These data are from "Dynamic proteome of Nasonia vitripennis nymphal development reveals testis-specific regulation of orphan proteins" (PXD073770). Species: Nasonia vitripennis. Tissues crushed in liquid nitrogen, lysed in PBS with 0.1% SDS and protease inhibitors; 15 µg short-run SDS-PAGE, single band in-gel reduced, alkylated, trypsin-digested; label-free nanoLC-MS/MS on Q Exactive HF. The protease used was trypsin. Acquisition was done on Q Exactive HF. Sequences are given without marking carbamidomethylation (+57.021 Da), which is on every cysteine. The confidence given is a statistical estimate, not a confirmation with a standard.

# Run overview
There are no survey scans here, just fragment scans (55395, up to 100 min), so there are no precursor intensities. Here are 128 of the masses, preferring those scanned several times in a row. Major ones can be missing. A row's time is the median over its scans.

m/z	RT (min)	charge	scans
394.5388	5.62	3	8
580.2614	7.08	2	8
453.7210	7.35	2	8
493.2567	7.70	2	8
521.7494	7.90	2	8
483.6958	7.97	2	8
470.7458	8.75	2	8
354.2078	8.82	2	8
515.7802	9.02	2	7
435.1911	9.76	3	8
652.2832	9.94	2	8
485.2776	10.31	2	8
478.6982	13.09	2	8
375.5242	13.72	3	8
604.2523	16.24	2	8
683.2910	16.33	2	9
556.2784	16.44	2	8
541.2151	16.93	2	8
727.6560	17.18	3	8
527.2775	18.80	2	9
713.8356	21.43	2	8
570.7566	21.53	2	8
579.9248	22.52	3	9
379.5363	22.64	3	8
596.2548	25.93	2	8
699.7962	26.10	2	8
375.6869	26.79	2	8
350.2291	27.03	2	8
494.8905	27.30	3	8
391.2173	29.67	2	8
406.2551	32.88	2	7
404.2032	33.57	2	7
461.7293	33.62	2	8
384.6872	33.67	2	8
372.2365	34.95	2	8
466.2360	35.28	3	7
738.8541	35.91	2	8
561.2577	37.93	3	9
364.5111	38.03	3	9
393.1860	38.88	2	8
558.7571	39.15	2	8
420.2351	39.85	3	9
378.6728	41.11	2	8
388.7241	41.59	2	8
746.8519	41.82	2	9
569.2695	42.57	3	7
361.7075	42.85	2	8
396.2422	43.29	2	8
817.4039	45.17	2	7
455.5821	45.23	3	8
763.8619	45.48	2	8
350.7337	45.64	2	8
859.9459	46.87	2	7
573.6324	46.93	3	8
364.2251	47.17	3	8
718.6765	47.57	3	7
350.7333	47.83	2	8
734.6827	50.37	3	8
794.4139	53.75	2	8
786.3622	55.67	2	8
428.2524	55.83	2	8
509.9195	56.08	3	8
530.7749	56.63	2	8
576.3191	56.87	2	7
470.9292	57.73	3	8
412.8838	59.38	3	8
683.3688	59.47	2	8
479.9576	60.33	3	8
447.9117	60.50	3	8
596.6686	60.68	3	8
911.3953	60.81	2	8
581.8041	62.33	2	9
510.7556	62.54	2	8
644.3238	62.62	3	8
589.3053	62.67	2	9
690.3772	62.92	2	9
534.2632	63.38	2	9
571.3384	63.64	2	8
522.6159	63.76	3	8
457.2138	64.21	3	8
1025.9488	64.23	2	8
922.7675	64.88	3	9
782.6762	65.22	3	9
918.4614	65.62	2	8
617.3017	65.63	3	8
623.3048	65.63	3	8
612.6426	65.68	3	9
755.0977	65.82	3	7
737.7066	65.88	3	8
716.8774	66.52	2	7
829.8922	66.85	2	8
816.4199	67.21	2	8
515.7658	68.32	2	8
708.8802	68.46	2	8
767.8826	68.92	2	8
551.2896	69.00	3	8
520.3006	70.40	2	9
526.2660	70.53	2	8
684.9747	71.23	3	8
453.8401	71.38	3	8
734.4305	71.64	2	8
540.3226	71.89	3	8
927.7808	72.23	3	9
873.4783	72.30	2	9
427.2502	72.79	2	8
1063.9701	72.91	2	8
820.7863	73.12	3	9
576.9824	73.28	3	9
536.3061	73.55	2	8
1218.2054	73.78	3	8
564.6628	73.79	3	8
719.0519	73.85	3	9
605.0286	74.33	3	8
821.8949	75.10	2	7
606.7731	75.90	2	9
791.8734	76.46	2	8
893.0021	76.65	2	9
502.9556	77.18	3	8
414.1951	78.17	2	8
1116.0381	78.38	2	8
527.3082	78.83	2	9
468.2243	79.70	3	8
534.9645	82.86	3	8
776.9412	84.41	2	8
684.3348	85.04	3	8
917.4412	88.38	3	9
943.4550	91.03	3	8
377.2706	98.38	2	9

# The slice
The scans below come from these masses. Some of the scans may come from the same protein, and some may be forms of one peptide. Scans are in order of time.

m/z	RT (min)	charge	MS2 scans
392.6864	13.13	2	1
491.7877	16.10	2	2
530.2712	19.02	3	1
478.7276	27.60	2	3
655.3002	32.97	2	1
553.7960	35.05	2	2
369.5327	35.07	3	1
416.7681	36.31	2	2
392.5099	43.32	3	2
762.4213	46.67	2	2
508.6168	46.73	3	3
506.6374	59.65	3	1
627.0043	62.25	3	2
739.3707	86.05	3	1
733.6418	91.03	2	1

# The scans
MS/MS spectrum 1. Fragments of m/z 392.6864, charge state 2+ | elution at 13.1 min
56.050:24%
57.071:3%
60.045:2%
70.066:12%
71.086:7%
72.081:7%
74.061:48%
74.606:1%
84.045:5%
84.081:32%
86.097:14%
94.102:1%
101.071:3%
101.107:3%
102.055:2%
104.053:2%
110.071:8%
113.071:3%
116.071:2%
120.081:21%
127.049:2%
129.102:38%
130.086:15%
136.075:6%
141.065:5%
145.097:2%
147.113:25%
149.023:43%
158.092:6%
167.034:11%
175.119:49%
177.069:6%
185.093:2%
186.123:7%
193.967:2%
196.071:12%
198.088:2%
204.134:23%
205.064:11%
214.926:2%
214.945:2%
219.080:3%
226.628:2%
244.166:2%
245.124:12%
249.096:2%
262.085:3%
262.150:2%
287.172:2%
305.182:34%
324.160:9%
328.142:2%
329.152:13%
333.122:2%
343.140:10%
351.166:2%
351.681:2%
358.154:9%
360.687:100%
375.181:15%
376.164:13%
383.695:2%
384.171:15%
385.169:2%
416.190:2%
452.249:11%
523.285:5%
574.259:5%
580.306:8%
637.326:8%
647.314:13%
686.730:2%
Call: M(+15.99)GGAFTGK (confidence 99%)
Protein: Uncharacterized protein (100115937, A0A7M7GG25)
Peak identities: immonium T (74.061) | immonium K-NH3 (84.081) | immonium K (101.107) | immonium M (104.053) | immonium F (120.081) | y1-H2O (129.102) | y1-NH3 (130.086) | b2-CH4SO (141.065) | y1 (147.113) | a2 (177.069) | y2-H2O (186.123) | b3-CH4SO (198.088) | y2 (204.134) | b2 (205.064) | y4++ (226.628) | b3 (262.085) | y5++ (262.150) | y3-H2O (287.172) | y3 (305.182) | b4 (333.122) | prec-CH4SO++ (360.687) | prec-NH3++ (384.171) | b5-CH4SO (416.190) | y4 (452.249) | y5 (523.285) | b7-CH4SO (574.259) | y6 (580.306) | y7 (637.326)

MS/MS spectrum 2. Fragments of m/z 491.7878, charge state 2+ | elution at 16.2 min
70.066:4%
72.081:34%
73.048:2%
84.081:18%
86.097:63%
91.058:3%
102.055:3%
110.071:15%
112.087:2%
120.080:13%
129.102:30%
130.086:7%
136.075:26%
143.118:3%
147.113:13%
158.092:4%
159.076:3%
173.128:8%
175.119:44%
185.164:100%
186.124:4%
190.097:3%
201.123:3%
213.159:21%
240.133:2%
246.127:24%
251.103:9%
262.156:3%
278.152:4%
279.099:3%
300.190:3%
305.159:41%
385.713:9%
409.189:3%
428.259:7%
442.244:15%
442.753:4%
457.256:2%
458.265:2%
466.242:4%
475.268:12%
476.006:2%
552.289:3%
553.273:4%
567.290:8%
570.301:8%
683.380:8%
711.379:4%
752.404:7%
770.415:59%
Call: none found

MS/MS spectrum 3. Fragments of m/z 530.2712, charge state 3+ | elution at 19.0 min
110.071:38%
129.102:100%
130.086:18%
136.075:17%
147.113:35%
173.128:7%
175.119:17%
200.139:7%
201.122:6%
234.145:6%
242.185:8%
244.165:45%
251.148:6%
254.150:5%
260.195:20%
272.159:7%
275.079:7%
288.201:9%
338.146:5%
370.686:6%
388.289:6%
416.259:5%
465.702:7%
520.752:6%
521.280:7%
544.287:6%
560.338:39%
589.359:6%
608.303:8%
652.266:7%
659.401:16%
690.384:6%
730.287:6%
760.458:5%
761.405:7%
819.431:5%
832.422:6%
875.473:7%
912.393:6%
Call: VKCNPDDTVGDLKK (confidence 98%)
Protein: Ubiquitin-like protein 5 (100114203, A0A7M7LRA1)
Peak identities: y1-H2O (129.102) | y1-NH3 (130.086) | y1 (147.113) | y5-NH3++ (272.159) | y3 (388.289) | b8++ (465.702) | y10++ (544.287) | y5 (560.338) | y6 (659.401) | y7 (760.458) | y8 (875.473) | b8-H2O (912.393)

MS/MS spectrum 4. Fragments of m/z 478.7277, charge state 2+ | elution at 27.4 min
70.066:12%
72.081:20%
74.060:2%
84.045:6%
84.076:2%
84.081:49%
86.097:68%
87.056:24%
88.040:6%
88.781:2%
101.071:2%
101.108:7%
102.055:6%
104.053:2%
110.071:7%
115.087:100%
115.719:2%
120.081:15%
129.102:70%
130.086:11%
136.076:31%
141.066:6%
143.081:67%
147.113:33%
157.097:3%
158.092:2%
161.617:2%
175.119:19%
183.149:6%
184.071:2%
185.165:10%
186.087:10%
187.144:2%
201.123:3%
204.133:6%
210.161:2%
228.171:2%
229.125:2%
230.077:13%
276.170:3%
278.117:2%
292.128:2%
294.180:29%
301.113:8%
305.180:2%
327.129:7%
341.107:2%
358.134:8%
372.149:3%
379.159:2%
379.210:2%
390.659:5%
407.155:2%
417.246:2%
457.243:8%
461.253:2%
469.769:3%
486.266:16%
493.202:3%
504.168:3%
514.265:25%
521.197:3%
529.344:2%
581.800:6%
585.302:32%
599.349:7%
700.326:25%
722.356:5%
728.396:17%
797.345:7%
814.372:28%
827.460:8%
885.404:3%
Call: AANDAGYFK (confidence 99%)
Protein: Uncharacterized protein (100115937, A0A7M7GG25)
Peak identities: immonium K-NH3 (84.081) | immonium N (87.056) | immonium D (88.040) | immonium K (101.108) | a2 (115.087) | immonium F (120.081) | y1-H2O (129.102) | y1-NH3 (130.086) | immonium Y (136.076) | b2 (143.081) | y1 (147.113) | int. AN-CO (158.092) | int. AN (186.087) | int. ND (230.077) | y2-H2O (276.170) | int. AGY (292.128) | y2 (294.180) | int. AND (301.113) | int. NDAG (358.134) | b4 (372.149) | int. DAGY (407.155) | y3 (457.243) | y4 (514.265) | y5 (585.302) | y6 (700.326) | y7-NH3 (797.345) | y7 (814.372) | y8 (885.404)
Likely interfering peptide: KVELPVDR, 2+, precursor 478.28. Ions: y1 (175.119) | b2 (228.171) | y4 (486.266) | y5 (599.349) | y6 (728.396) | y7 (827.460)

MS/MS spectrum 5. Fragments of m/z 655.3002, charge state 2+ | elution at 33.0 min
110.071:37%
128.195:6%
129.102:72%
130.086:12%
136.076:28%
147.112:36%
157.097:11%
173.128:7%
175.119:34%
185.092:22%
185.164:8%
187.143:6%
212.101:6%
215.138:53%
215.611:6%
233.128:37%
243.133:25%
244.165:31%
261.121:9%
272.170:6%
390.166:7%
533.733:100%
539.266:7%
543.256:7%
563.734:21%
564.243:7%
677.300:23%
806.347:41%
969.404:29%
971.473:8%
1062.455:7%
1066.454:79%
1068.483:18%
Call: IEPYENCVER isolated at M+1 (confidence 99%)
Protein: Proteasome activator complex subunit 4 (A0A7M7QRA0)
Peak identities: immonium Y (136.076) | y1 (175.119) | a2 (215.138) | int. PY-CO (233.128) | b2 (243.133) | int. PY (261.121) | int. EPY (390.166) | y8++ (533.733) | y5 (677.300) | y6 (806.347) | y7 (969.404) | y8 (1066.454)

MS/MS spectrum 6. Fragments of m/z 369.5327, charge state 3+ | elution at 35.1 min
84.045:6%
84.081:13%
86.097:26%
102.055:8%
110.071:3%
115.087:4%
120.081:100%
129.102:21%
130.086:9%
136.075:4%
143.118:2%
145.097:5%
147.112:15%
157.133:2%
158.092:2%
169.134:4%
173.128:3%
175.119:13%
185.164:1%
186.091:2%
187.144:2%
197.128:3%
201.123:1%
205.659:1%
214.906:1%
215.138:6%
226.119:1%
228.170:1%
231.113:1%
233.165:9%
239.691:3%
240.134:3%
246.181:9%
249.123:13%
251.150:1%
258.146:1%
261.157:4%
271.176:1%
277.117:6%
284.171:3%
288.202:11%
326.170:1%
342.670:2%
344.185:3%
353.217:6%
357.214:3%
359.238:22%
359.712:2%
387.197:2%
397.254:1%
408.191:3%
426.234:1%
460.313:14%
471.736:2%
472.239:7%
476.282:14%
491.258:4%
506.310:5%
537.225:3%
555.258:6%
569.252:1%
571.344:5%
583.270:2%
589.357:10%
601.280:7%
Call: KEVDEFALR (confidence 99%)
Protein: Uncharacterized protein (100115937, A0A7M7GG25)
Peak identities: immonium E-H2O (84.045) | immonium K-NH3 (84.081) | immonium L/I (86.097) | immonium E (102.055) | immonium F (120.081) | y1-NH3 (158.092) | y1 (175.119) | b2-H2O (240.134) | int. EF-CO (249.123) | b2 (258.146) | y2-NH3 (271.176) | int. EF (277.117) | y2 (288.202) | b3 (357.214) | y3 (359.238) | b4 (472.239) | y4 (506.310) | b5-H2O (583.270) | b5 (601.280)

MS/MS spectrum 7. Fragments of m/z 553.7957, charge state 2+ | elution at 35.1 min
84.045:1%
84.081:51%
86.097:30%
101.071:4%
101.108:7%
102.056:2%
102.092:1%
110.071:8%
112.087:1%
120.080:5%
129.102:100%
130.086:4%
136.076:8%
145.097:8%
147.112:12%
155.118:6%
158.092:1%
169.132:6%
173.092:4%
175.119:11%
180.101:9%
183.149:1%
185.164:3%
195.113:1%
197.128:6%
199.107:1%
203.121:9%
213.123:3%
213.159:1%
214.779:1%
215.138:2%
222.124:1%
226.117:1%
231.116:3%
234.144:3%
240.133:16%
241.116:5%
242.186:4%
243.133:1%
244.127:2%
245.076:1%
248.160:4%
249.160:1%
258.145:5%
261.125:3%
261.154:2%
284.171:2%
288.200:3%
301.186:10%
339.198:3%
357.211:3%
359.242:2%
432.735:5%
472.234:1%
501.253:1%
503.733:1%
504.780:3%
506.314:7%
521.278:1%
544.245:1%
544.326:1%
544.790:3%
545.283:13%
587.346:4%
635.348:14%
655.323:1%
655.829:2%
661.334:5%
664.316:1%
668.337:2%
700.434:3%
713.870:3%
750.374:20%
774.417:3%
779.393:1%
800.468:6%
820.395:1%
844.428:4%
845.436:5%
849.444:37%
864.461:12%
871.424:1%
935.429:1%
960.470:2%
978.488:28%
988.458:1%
The same neutral mass as scan 6, in a different charge state and at about the same time. The peaks in common include that scan's b2, b3, b4, y1, y2, y3 and y4.
Call: KEVDEFALR (confidence 99%)
Protein: Uncharacterized protein (100115937, A0A7M7GG25)
Peak identities: immonium E-H2O (84.045) | immonium K-NH3 (84.081) | immonium L/I (86.097) | a1 (101.108) | immonium E (102.056) | immonium R-NH3 (112.087) | immonium F (120.080) | y1-NH3 (158.092) | y1 (175.119) | b2-H2O (240.133) | b2-NH3 (241.116) | b2 (258.145) | y2 (288.200) | b3-H2O (339.198) | b3 (357.211) | y3 (359.242) | b4 (472.234) | y4 (506.314) | prec-H2O++ (544.790) | prec-NH3++ (545.283) | y5 (635.348) | y6 (750.374) | y7 (849.444) | y8-H2O (960.470) | y8 (978.488)

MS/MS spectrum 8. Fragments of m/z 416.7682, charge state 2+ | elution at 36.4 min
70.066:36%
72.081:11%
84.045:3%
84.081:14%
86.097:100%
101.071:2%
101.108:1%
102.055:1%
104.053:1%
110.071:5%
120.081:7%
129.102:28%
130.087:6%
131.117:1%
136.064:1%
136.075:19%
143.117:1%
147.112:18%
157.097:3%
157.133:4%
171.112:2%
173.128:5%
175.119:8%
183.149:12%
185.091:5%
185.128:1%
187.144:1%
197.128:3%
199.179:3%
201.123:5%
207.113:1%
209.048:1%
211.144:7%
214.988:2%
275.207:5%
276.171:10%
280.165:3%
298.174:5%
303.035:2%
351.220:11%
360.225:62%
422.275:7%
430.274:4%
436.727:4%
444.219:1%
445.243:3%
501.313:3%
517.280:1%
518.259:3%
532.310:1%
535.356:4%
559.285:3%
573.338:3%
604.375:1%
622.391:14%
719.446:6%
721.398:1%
Call: LPSIFKK (confidence 99%)
Protein: Uncharacterized protein (100115937, A0A7M7GG25)
Peak identities: immonium P (70.066) | immonium K-NH3 (84.081) | immonium L/I (86.097) | immonium K (101.108) | immonium F (120.081) | y1-H2O (129.102) | y1-NH3 (130.087) | y1 (147.112) | int. PS-CO (157.097) | int. SI-CO (173.128) | a2 (183.149) | int. PS (185.091) | int. SI (201.123) | b2 (211.144) | y2 (275.207) | int. FK (276.171) | b3-H2O (280.165) | b3 (298.174) | y6-H2O++ (351.220) | y6++ (360.225) | y3 (422.275) | int. PSIF (445.243) | y4 (535.356) | int. PSIFK (573.338) | y5-H2O (604.375) | y5 (622.391) | y6 (719.446)

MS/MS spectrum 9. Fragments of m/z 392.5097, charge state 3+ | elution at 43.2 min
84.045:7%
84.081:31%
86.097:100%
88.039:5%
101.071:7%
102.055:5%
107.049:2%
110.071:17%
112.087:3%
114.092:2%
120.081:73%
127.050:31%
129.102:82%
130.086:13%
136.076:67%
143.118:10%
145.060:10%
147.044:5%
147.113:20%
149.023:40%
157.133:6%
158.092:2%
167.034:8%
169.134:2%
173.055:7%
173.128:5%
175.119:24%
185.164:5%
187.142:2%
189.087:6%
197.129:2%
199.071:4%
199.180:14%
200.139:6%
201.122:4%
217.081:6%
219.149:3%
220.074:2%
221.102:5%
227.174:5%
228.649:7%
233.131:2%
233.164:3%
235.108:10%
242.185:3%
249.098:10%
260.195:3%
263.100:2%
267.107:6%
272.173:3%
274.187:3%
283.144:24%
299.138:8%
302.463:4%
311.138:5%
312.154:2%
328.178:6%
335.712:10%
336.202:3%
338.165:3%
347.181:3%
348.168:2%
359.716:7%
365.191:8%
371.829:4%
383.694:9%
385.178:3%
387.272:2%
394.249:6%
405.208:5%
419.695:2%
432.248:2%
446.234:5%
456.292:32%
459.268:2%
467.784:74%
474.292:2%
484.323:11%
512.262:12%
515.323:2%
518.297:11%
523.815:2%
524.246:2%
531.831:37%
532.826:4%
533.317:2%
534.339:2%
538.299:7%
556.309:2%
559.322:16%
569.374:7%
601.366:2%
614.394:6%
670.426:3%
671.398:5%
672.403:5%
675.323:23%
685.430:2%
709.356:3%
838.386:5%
Call: no peptide assigned

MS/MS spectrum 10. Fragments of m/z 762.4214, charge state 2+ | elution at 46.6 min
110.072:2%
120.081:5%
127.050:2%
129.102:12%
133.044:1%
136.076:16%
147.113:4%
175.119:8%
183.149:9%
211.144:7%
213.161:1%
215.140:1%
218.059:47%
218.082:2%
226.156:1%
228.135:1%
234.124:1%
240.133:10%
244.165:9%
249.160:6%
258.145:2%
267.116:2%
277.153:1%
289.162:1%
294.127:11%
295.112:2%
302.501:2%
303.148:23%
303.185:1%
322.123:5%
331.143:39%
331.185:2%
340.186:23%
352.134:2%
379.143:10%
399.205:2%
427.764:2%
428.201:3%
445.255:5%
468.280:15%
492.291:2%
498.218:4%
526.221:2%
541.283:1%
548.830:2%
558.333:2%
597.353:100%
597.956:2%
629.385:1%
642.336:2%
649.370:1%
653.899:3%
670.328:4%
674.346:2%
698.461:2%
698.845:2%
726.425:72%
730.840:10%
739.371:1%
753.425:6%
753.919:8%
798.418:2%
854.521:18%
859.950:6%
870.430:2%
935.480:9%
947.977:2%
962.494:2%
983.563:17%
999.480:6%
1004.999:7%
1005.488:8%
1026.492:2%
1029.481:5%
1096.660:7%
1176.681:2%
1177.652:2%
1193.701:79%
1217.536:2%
Call: CGIPLEKPALGVNR (confidence 99%)
Protein: Uncharacterized protein (100115937, A0A7M7GG25)
Peak identities: a1 (133.044) | y1 (175.119) | int. IP-CO (183.149) | int. IP (211.144) | b2 (218.059) | int. KP (226.156) | int. EK-H2O (240.133) | int. EK (258.145) | y2 (289.162) | a3 (303.148) | b3 (331.143) | int. PLE (340.186) | y8++ (427.764) | b4 (428.201) | y4 (445.255) | int. PLEK (468.280) | y9++ (492.291) | b5 (541.283) | y10++ (548.830) | y5 (558.333) | y11++ (597.353) | y6 (629.385) | y12++ (653.899) | b6 (670.328) | y7 (726.425) | prec-H2O++ (753.425) | prec-NH3++ (753.919) | b7 (798.418) | y8 (854.521) | y9 (983.563) | y10 (1096.660) | y11-NH3 (1176.681) | y11 (1193.701)

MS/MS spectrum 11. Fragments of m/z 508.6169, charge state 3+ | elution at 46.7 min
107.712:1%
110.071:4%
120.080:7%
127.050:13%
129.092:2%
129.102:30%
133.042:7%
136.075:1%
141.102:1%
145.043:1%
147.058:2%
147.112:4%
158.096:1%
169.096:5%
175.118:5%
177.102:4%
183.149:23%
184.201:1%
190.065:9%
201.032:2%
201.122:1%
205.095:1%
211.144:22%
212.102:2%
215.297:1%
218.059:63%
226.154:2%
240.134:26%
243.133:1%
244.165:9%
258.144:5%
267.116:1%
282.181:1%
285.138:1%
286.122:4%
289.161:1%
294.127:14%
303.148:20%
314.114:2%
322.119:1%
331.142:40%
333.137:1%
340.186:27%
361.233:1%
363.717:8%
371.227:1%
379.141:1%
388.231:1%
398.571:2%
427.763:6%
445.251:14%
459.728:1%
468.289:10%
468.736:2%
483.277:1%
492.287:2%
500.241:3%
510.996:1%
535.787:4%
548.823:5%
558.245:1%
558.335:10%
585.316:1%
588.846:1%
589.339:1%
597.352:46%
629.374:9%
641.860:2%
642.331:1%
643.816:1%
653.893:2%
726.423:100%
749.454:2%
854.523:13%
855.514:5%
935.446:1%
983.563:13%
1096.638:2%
Same neutral mass as scan 10, at another charge and at about the same time. Shared peaks include that scan's y8, y8++, y9, y9++, y10, y10++, y11++ and y12++.
Call: CGIPLEKPALGVNR (confidence 99%)
Protein: Uncharacterized protein (100115937, A0A7M7GG25)
Peak identities: a1 (133.042) | int. PA-CO (141.102) | int. PA (169.096) | y1 (175.118) | int. IP-CO (183.149) | a2 (190.065) | int. IP (211.144) | b2 (218.059) | int. KP (226.154) | int. EK-H2O (240.134) | int. LE (243.133) | int. EK (258.144) | int. PAL (282.181) | y2 (289.161) | a3 (303.148) | b3 (331.142) | int. PLE (340.186) | y7++ (363.717) | int. LEK (371.227) | y3 (388.231) | y11+++ (398.571) | y8++ (427.763) | y4 (445.251) | y9-H2O++ (483.277) | y9++ (492.287) | y10++ (548.823) | y5 (558.335) | y11++ (597.352) | y6 (629.374) | y12++ (653.893) | y7 (726.423) | y8 (854.523) | y9 (983.563) | y10 (1096.638)

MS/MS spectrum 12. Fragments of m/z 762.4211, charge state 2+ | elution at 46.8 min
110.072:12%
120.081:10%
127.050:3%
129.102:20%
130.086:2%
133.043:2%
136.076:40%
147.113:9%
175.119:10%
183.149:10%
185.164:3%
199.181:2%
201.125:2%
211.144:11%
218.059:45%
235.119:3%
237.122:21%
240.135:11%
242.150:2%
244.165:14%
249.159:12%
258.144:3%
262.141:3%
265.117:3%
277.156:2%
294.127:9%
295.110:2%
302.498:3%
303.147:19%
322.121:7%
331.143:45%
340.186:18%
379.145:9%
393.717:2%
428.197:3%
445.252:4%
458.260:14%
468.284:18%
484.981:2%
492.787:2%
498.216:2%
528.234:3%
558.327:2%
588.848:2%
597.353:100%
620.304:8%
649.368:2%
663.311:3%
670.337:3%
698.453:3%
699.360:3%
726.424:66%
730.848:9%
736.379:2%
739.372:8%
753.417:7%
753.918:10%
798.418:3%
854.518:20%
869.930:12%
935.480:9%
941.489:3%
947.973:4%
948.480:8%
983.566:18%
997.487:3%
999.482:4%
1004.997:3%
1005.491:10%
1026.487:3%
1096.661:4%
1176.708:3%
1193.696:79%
The same precursor as scan 10 and at about the same time. The peaks in common include that scan's b7, y1, y4, y7, y8, y9, y11 and y11++.
Call: CGIPLEKPALGVNR (confidence 99%)
Protein: Uncharacterized protein (100115937, A0A7M7GG25)
Peak identities: a1 (133.043) | y1 (175.119) | int. IP-CO (183.149) | int. IP (211.144) | b2 (218.059) | int. EK-H2O (240.135) | int. ALG (242.150) | int. EK (258.144) | a3 (303.147) | b3 (331.143) | int. PLE (340.186) | b4 (428.197) | y4 (445.252) | int. PLEK (468.284) | y11-NH3++ (588.848) | y11++ (597.353) | y7 (726.424) | prec-H2O++ (753.417) | prec-NH3++ (753.918) | b7 (798.418) | y8 (854.518) | y9 (983.566) | y11 (1193.696)

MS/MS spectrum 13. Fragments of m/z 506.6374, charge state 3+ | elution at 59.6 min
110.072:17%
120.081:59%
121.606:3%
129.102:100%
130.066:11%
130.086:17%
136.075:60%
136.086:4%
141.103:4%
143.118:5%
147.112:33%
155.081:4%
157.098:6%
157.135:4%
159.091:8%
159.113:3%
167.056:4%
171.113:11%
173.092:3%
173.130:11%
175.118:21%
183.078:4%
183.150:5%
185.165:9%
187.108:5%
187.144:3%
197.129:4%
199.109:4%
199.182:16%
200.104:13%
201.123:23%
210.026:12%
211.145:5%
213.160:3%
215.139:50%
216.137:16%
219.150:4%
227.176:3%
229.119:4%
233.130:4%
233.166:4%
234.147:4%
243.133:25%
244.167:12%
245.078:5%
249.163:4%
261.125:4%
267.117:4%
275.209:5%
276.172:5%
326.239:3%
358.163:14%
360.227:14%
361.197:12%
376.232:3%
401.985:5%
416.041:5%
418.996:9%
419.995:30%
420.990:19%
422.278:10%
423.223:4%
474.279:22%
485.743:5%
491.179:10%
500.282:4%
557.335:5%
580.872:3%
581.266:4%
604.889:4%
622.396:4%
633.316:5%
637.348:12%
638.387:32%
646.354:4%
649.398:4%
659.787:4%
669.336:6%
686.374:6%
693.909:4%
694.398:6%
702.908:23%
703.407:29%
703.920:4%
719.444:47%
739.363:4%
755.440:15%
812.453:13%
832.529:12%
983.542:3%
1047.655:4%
Against scan 8, this peptide measures about 685.37 Da heavier. Recurring here: that scan's y1, y2, y3, y5, y6 and y6++. Shifted by that mass: that scan's b3 to 983.542 (b9 here).
Call: IEDLSKLPSIFKK (confidence 99%)
Protein: Uncharacterized protein (100115937, A0A7M7GG25)
Peak identities: immonium F (120.081) | y1-H2O (129.102) | y1-NH3 (130.086) | y1 (147.112) | a2 (215.139) | b2 (243.133) | y2 (275.209) | b3 (358.163) | y6++ (360.227) | y3 (422.278) | y10++ (580.872) | y5 (622.396) | y11++ (638.387) | b6-NH3 (669.336) | b6 (686.374) | y12-H2O++ (693.909) | y12-NH3++ (694.398) | y12++ (702.908) | y12++ M+1 (703.407) | y6 (719.444) | y7 (832.529) | b9 (983.542) | y9 (1047.655)

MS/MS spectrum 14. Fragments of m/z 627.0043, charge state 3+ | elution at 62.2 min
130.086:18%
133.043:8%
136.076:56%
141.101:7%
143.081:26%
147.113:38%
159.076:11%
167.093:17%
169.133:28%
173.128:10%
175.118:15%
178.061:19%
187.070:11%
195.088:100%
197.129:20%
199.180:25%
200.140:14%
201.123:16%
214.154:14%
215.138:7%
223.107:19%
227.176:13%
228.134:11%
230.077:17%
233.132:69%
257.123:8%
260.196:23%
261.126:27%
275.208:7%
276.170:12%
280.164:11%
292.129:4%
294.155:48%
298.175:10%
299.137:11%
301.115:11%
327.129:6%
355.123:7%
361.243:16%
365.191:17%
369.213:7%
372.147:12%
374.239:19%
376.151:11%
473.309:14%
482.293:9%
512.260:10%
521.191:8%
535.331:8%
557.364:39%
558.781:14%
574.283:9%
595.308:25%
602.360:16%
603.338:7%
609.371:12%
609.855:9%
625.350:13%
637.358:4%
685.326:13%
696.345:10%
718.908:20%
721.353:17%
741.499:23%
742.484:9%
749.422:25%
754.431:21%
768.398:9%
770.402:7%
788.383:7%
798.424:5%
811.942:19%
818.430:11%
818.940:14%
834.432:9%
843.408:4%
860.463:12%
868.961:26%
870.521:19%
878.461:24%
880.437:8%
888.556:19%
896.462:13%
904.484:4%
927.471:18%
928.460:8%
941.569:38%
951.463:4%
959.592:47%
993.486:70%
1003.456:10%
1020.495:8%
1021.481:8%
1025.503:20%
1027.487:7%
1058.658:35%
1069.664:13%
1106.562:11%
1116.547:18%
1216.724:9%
Against scan 4, the neutral mass is about 922.55 Da heavier. The peaks in common include scan 4's b2, b4 and y1. Moved by the same mass: scan 4's y2 to 1216.724 (y11 here).
Call: AANDAGYFKAEIAPVTLK (confidence 99%)
Protein: Uncharacterized protein (100115937, A0A7M7GG25)
Peak identities: y1-NH3 (130.086) | immonium Y (136.076) | b2 (143.081) | y1 (147.113) | b3 (257.123) | y2 (260.196) | int. PVT-H2O (280.164) | int. AGY (292.129) | int. PVT (298.175) | int. AND (301.115) | b4-NH3 (355.123) | y3 (361.243) | int. APVT (369.213) | b4 (372.147) | y10++ (535.331) | y5 (557.364) | y13++ (718.908) | y14++ (754.431) | y15++ (811.942) | y16++ (868.961) | y8 (870.521) | y17++ (904.484) | y9 (941.569) | y10 (1069.664) | y11 (1216.724)

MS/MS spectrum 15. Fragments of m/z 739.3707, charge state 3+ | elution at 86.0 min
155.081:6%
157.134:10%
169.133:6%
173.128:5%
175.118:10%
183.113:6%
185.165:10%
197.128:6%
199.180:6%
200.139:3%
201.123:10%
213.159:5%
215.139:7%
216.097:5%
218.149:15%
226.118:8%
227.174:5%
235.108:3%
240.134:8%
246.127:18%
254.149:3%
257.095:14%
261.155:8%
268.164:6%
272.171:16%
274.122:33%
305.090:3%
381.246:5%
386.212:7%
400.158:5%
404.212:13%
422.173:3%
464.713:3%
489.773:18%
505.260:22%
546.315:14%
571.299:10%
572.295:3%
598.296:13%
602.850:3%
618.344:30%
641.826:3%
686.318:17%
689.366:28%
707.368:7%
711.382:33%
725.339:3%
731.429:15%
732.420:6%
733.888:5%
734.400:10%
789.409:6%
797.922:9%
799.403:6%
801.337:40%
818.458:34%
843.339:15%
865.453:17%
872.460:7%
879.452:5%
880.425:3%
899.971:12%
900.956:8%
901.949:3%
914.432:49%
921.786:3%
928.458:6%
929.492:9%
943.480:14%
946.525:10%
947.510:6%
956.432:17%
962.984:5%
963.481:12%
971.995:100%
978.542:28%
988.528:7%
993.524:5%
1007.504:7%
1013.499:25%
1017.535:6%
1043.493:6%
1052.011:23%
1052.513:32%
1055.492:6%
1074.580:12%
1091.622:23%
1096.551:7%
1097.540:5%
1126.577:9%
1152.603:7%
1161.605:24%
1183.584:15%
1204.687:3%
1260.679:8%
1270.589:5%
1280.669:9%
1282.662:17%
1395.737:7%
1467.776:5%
Call: unassigned

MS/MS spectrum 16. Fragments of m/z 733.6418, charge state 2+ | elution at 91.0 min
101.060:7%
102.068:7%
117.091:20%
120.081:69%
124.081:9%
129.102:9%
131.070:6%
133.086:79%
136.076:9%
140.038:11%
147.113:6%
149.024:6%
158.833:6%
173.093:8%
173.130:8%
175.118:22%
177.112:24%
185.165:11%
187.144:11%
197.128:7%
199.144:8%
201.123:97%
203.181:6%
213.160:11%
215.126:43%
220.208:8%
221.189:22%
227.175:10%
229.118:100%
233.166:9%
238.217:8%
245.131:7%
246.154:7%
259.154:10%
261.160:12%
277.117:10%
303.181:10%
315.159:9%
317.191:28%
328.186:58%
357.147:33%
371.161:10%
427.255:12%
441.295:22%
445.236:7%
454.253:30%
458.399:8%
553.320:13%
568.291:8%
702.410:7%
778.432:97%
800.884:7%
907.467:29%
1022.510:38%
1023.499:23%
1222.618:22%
Call: not identified

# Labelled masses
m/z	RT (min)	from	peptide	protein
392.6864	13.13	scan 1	M(+15.99)GGAFTGK	Uncharacterized protein (A0A7M7GG25)
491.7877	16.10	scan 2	no label	-
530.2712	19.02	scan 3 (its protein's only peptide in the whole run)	VKCNPDDTVGDLKK	Ubiquitin-like protein 5 (A0A7M7LRA1) (rests on one peptide)
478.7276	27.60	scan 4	AANDAGYFK	Uncharacterized protein (A0A7M7GG25)
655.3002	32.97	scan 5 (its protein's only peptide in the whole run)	IEPYENCVER isolated at M+1	Proteasome activator complex subunit 4 (A0A7M7QRA0) (rests on one peptide)
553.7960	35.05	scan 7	KEVDEFALR	Uncharacterized protein (A0A7M7GG25)
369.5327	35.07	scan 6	KEVDEFALR	Uncharacterized protein (A0A7M7GG25)
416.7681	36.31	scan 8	LPSIFKK	Uncharacterized protein (A0A7M7GG25)
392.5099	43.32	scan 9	no label	-
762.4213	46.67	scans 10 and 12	CGIPLEKPALGVNR	Uncharacterized protein (A0A7M7GG25)
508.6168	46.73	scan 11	CGIPLEKPALGVNR	Uncharacterized protein (A0A7M7GG25)
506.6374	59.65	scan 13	IEDLSKLPSIFKK	Uncharacterized protein (A0A7M7GG25)
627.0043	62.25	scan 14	AANDAGYFKAEIAPVTLK	Uncharacterized protein (A0A7M7GG25)
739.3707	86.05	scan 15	no label	-
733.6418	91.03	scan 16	no label	-

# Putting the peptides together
- Scans 1, 4, 6, 7, 8, 10, 11, 12, 13 and 14: 7 peptides of Uncharacterized protein (100115937, A0A7M7GG25). These scans cover residues 21-28, 79-92, 179-187, 194-211 and 231-243 of its 399 residues.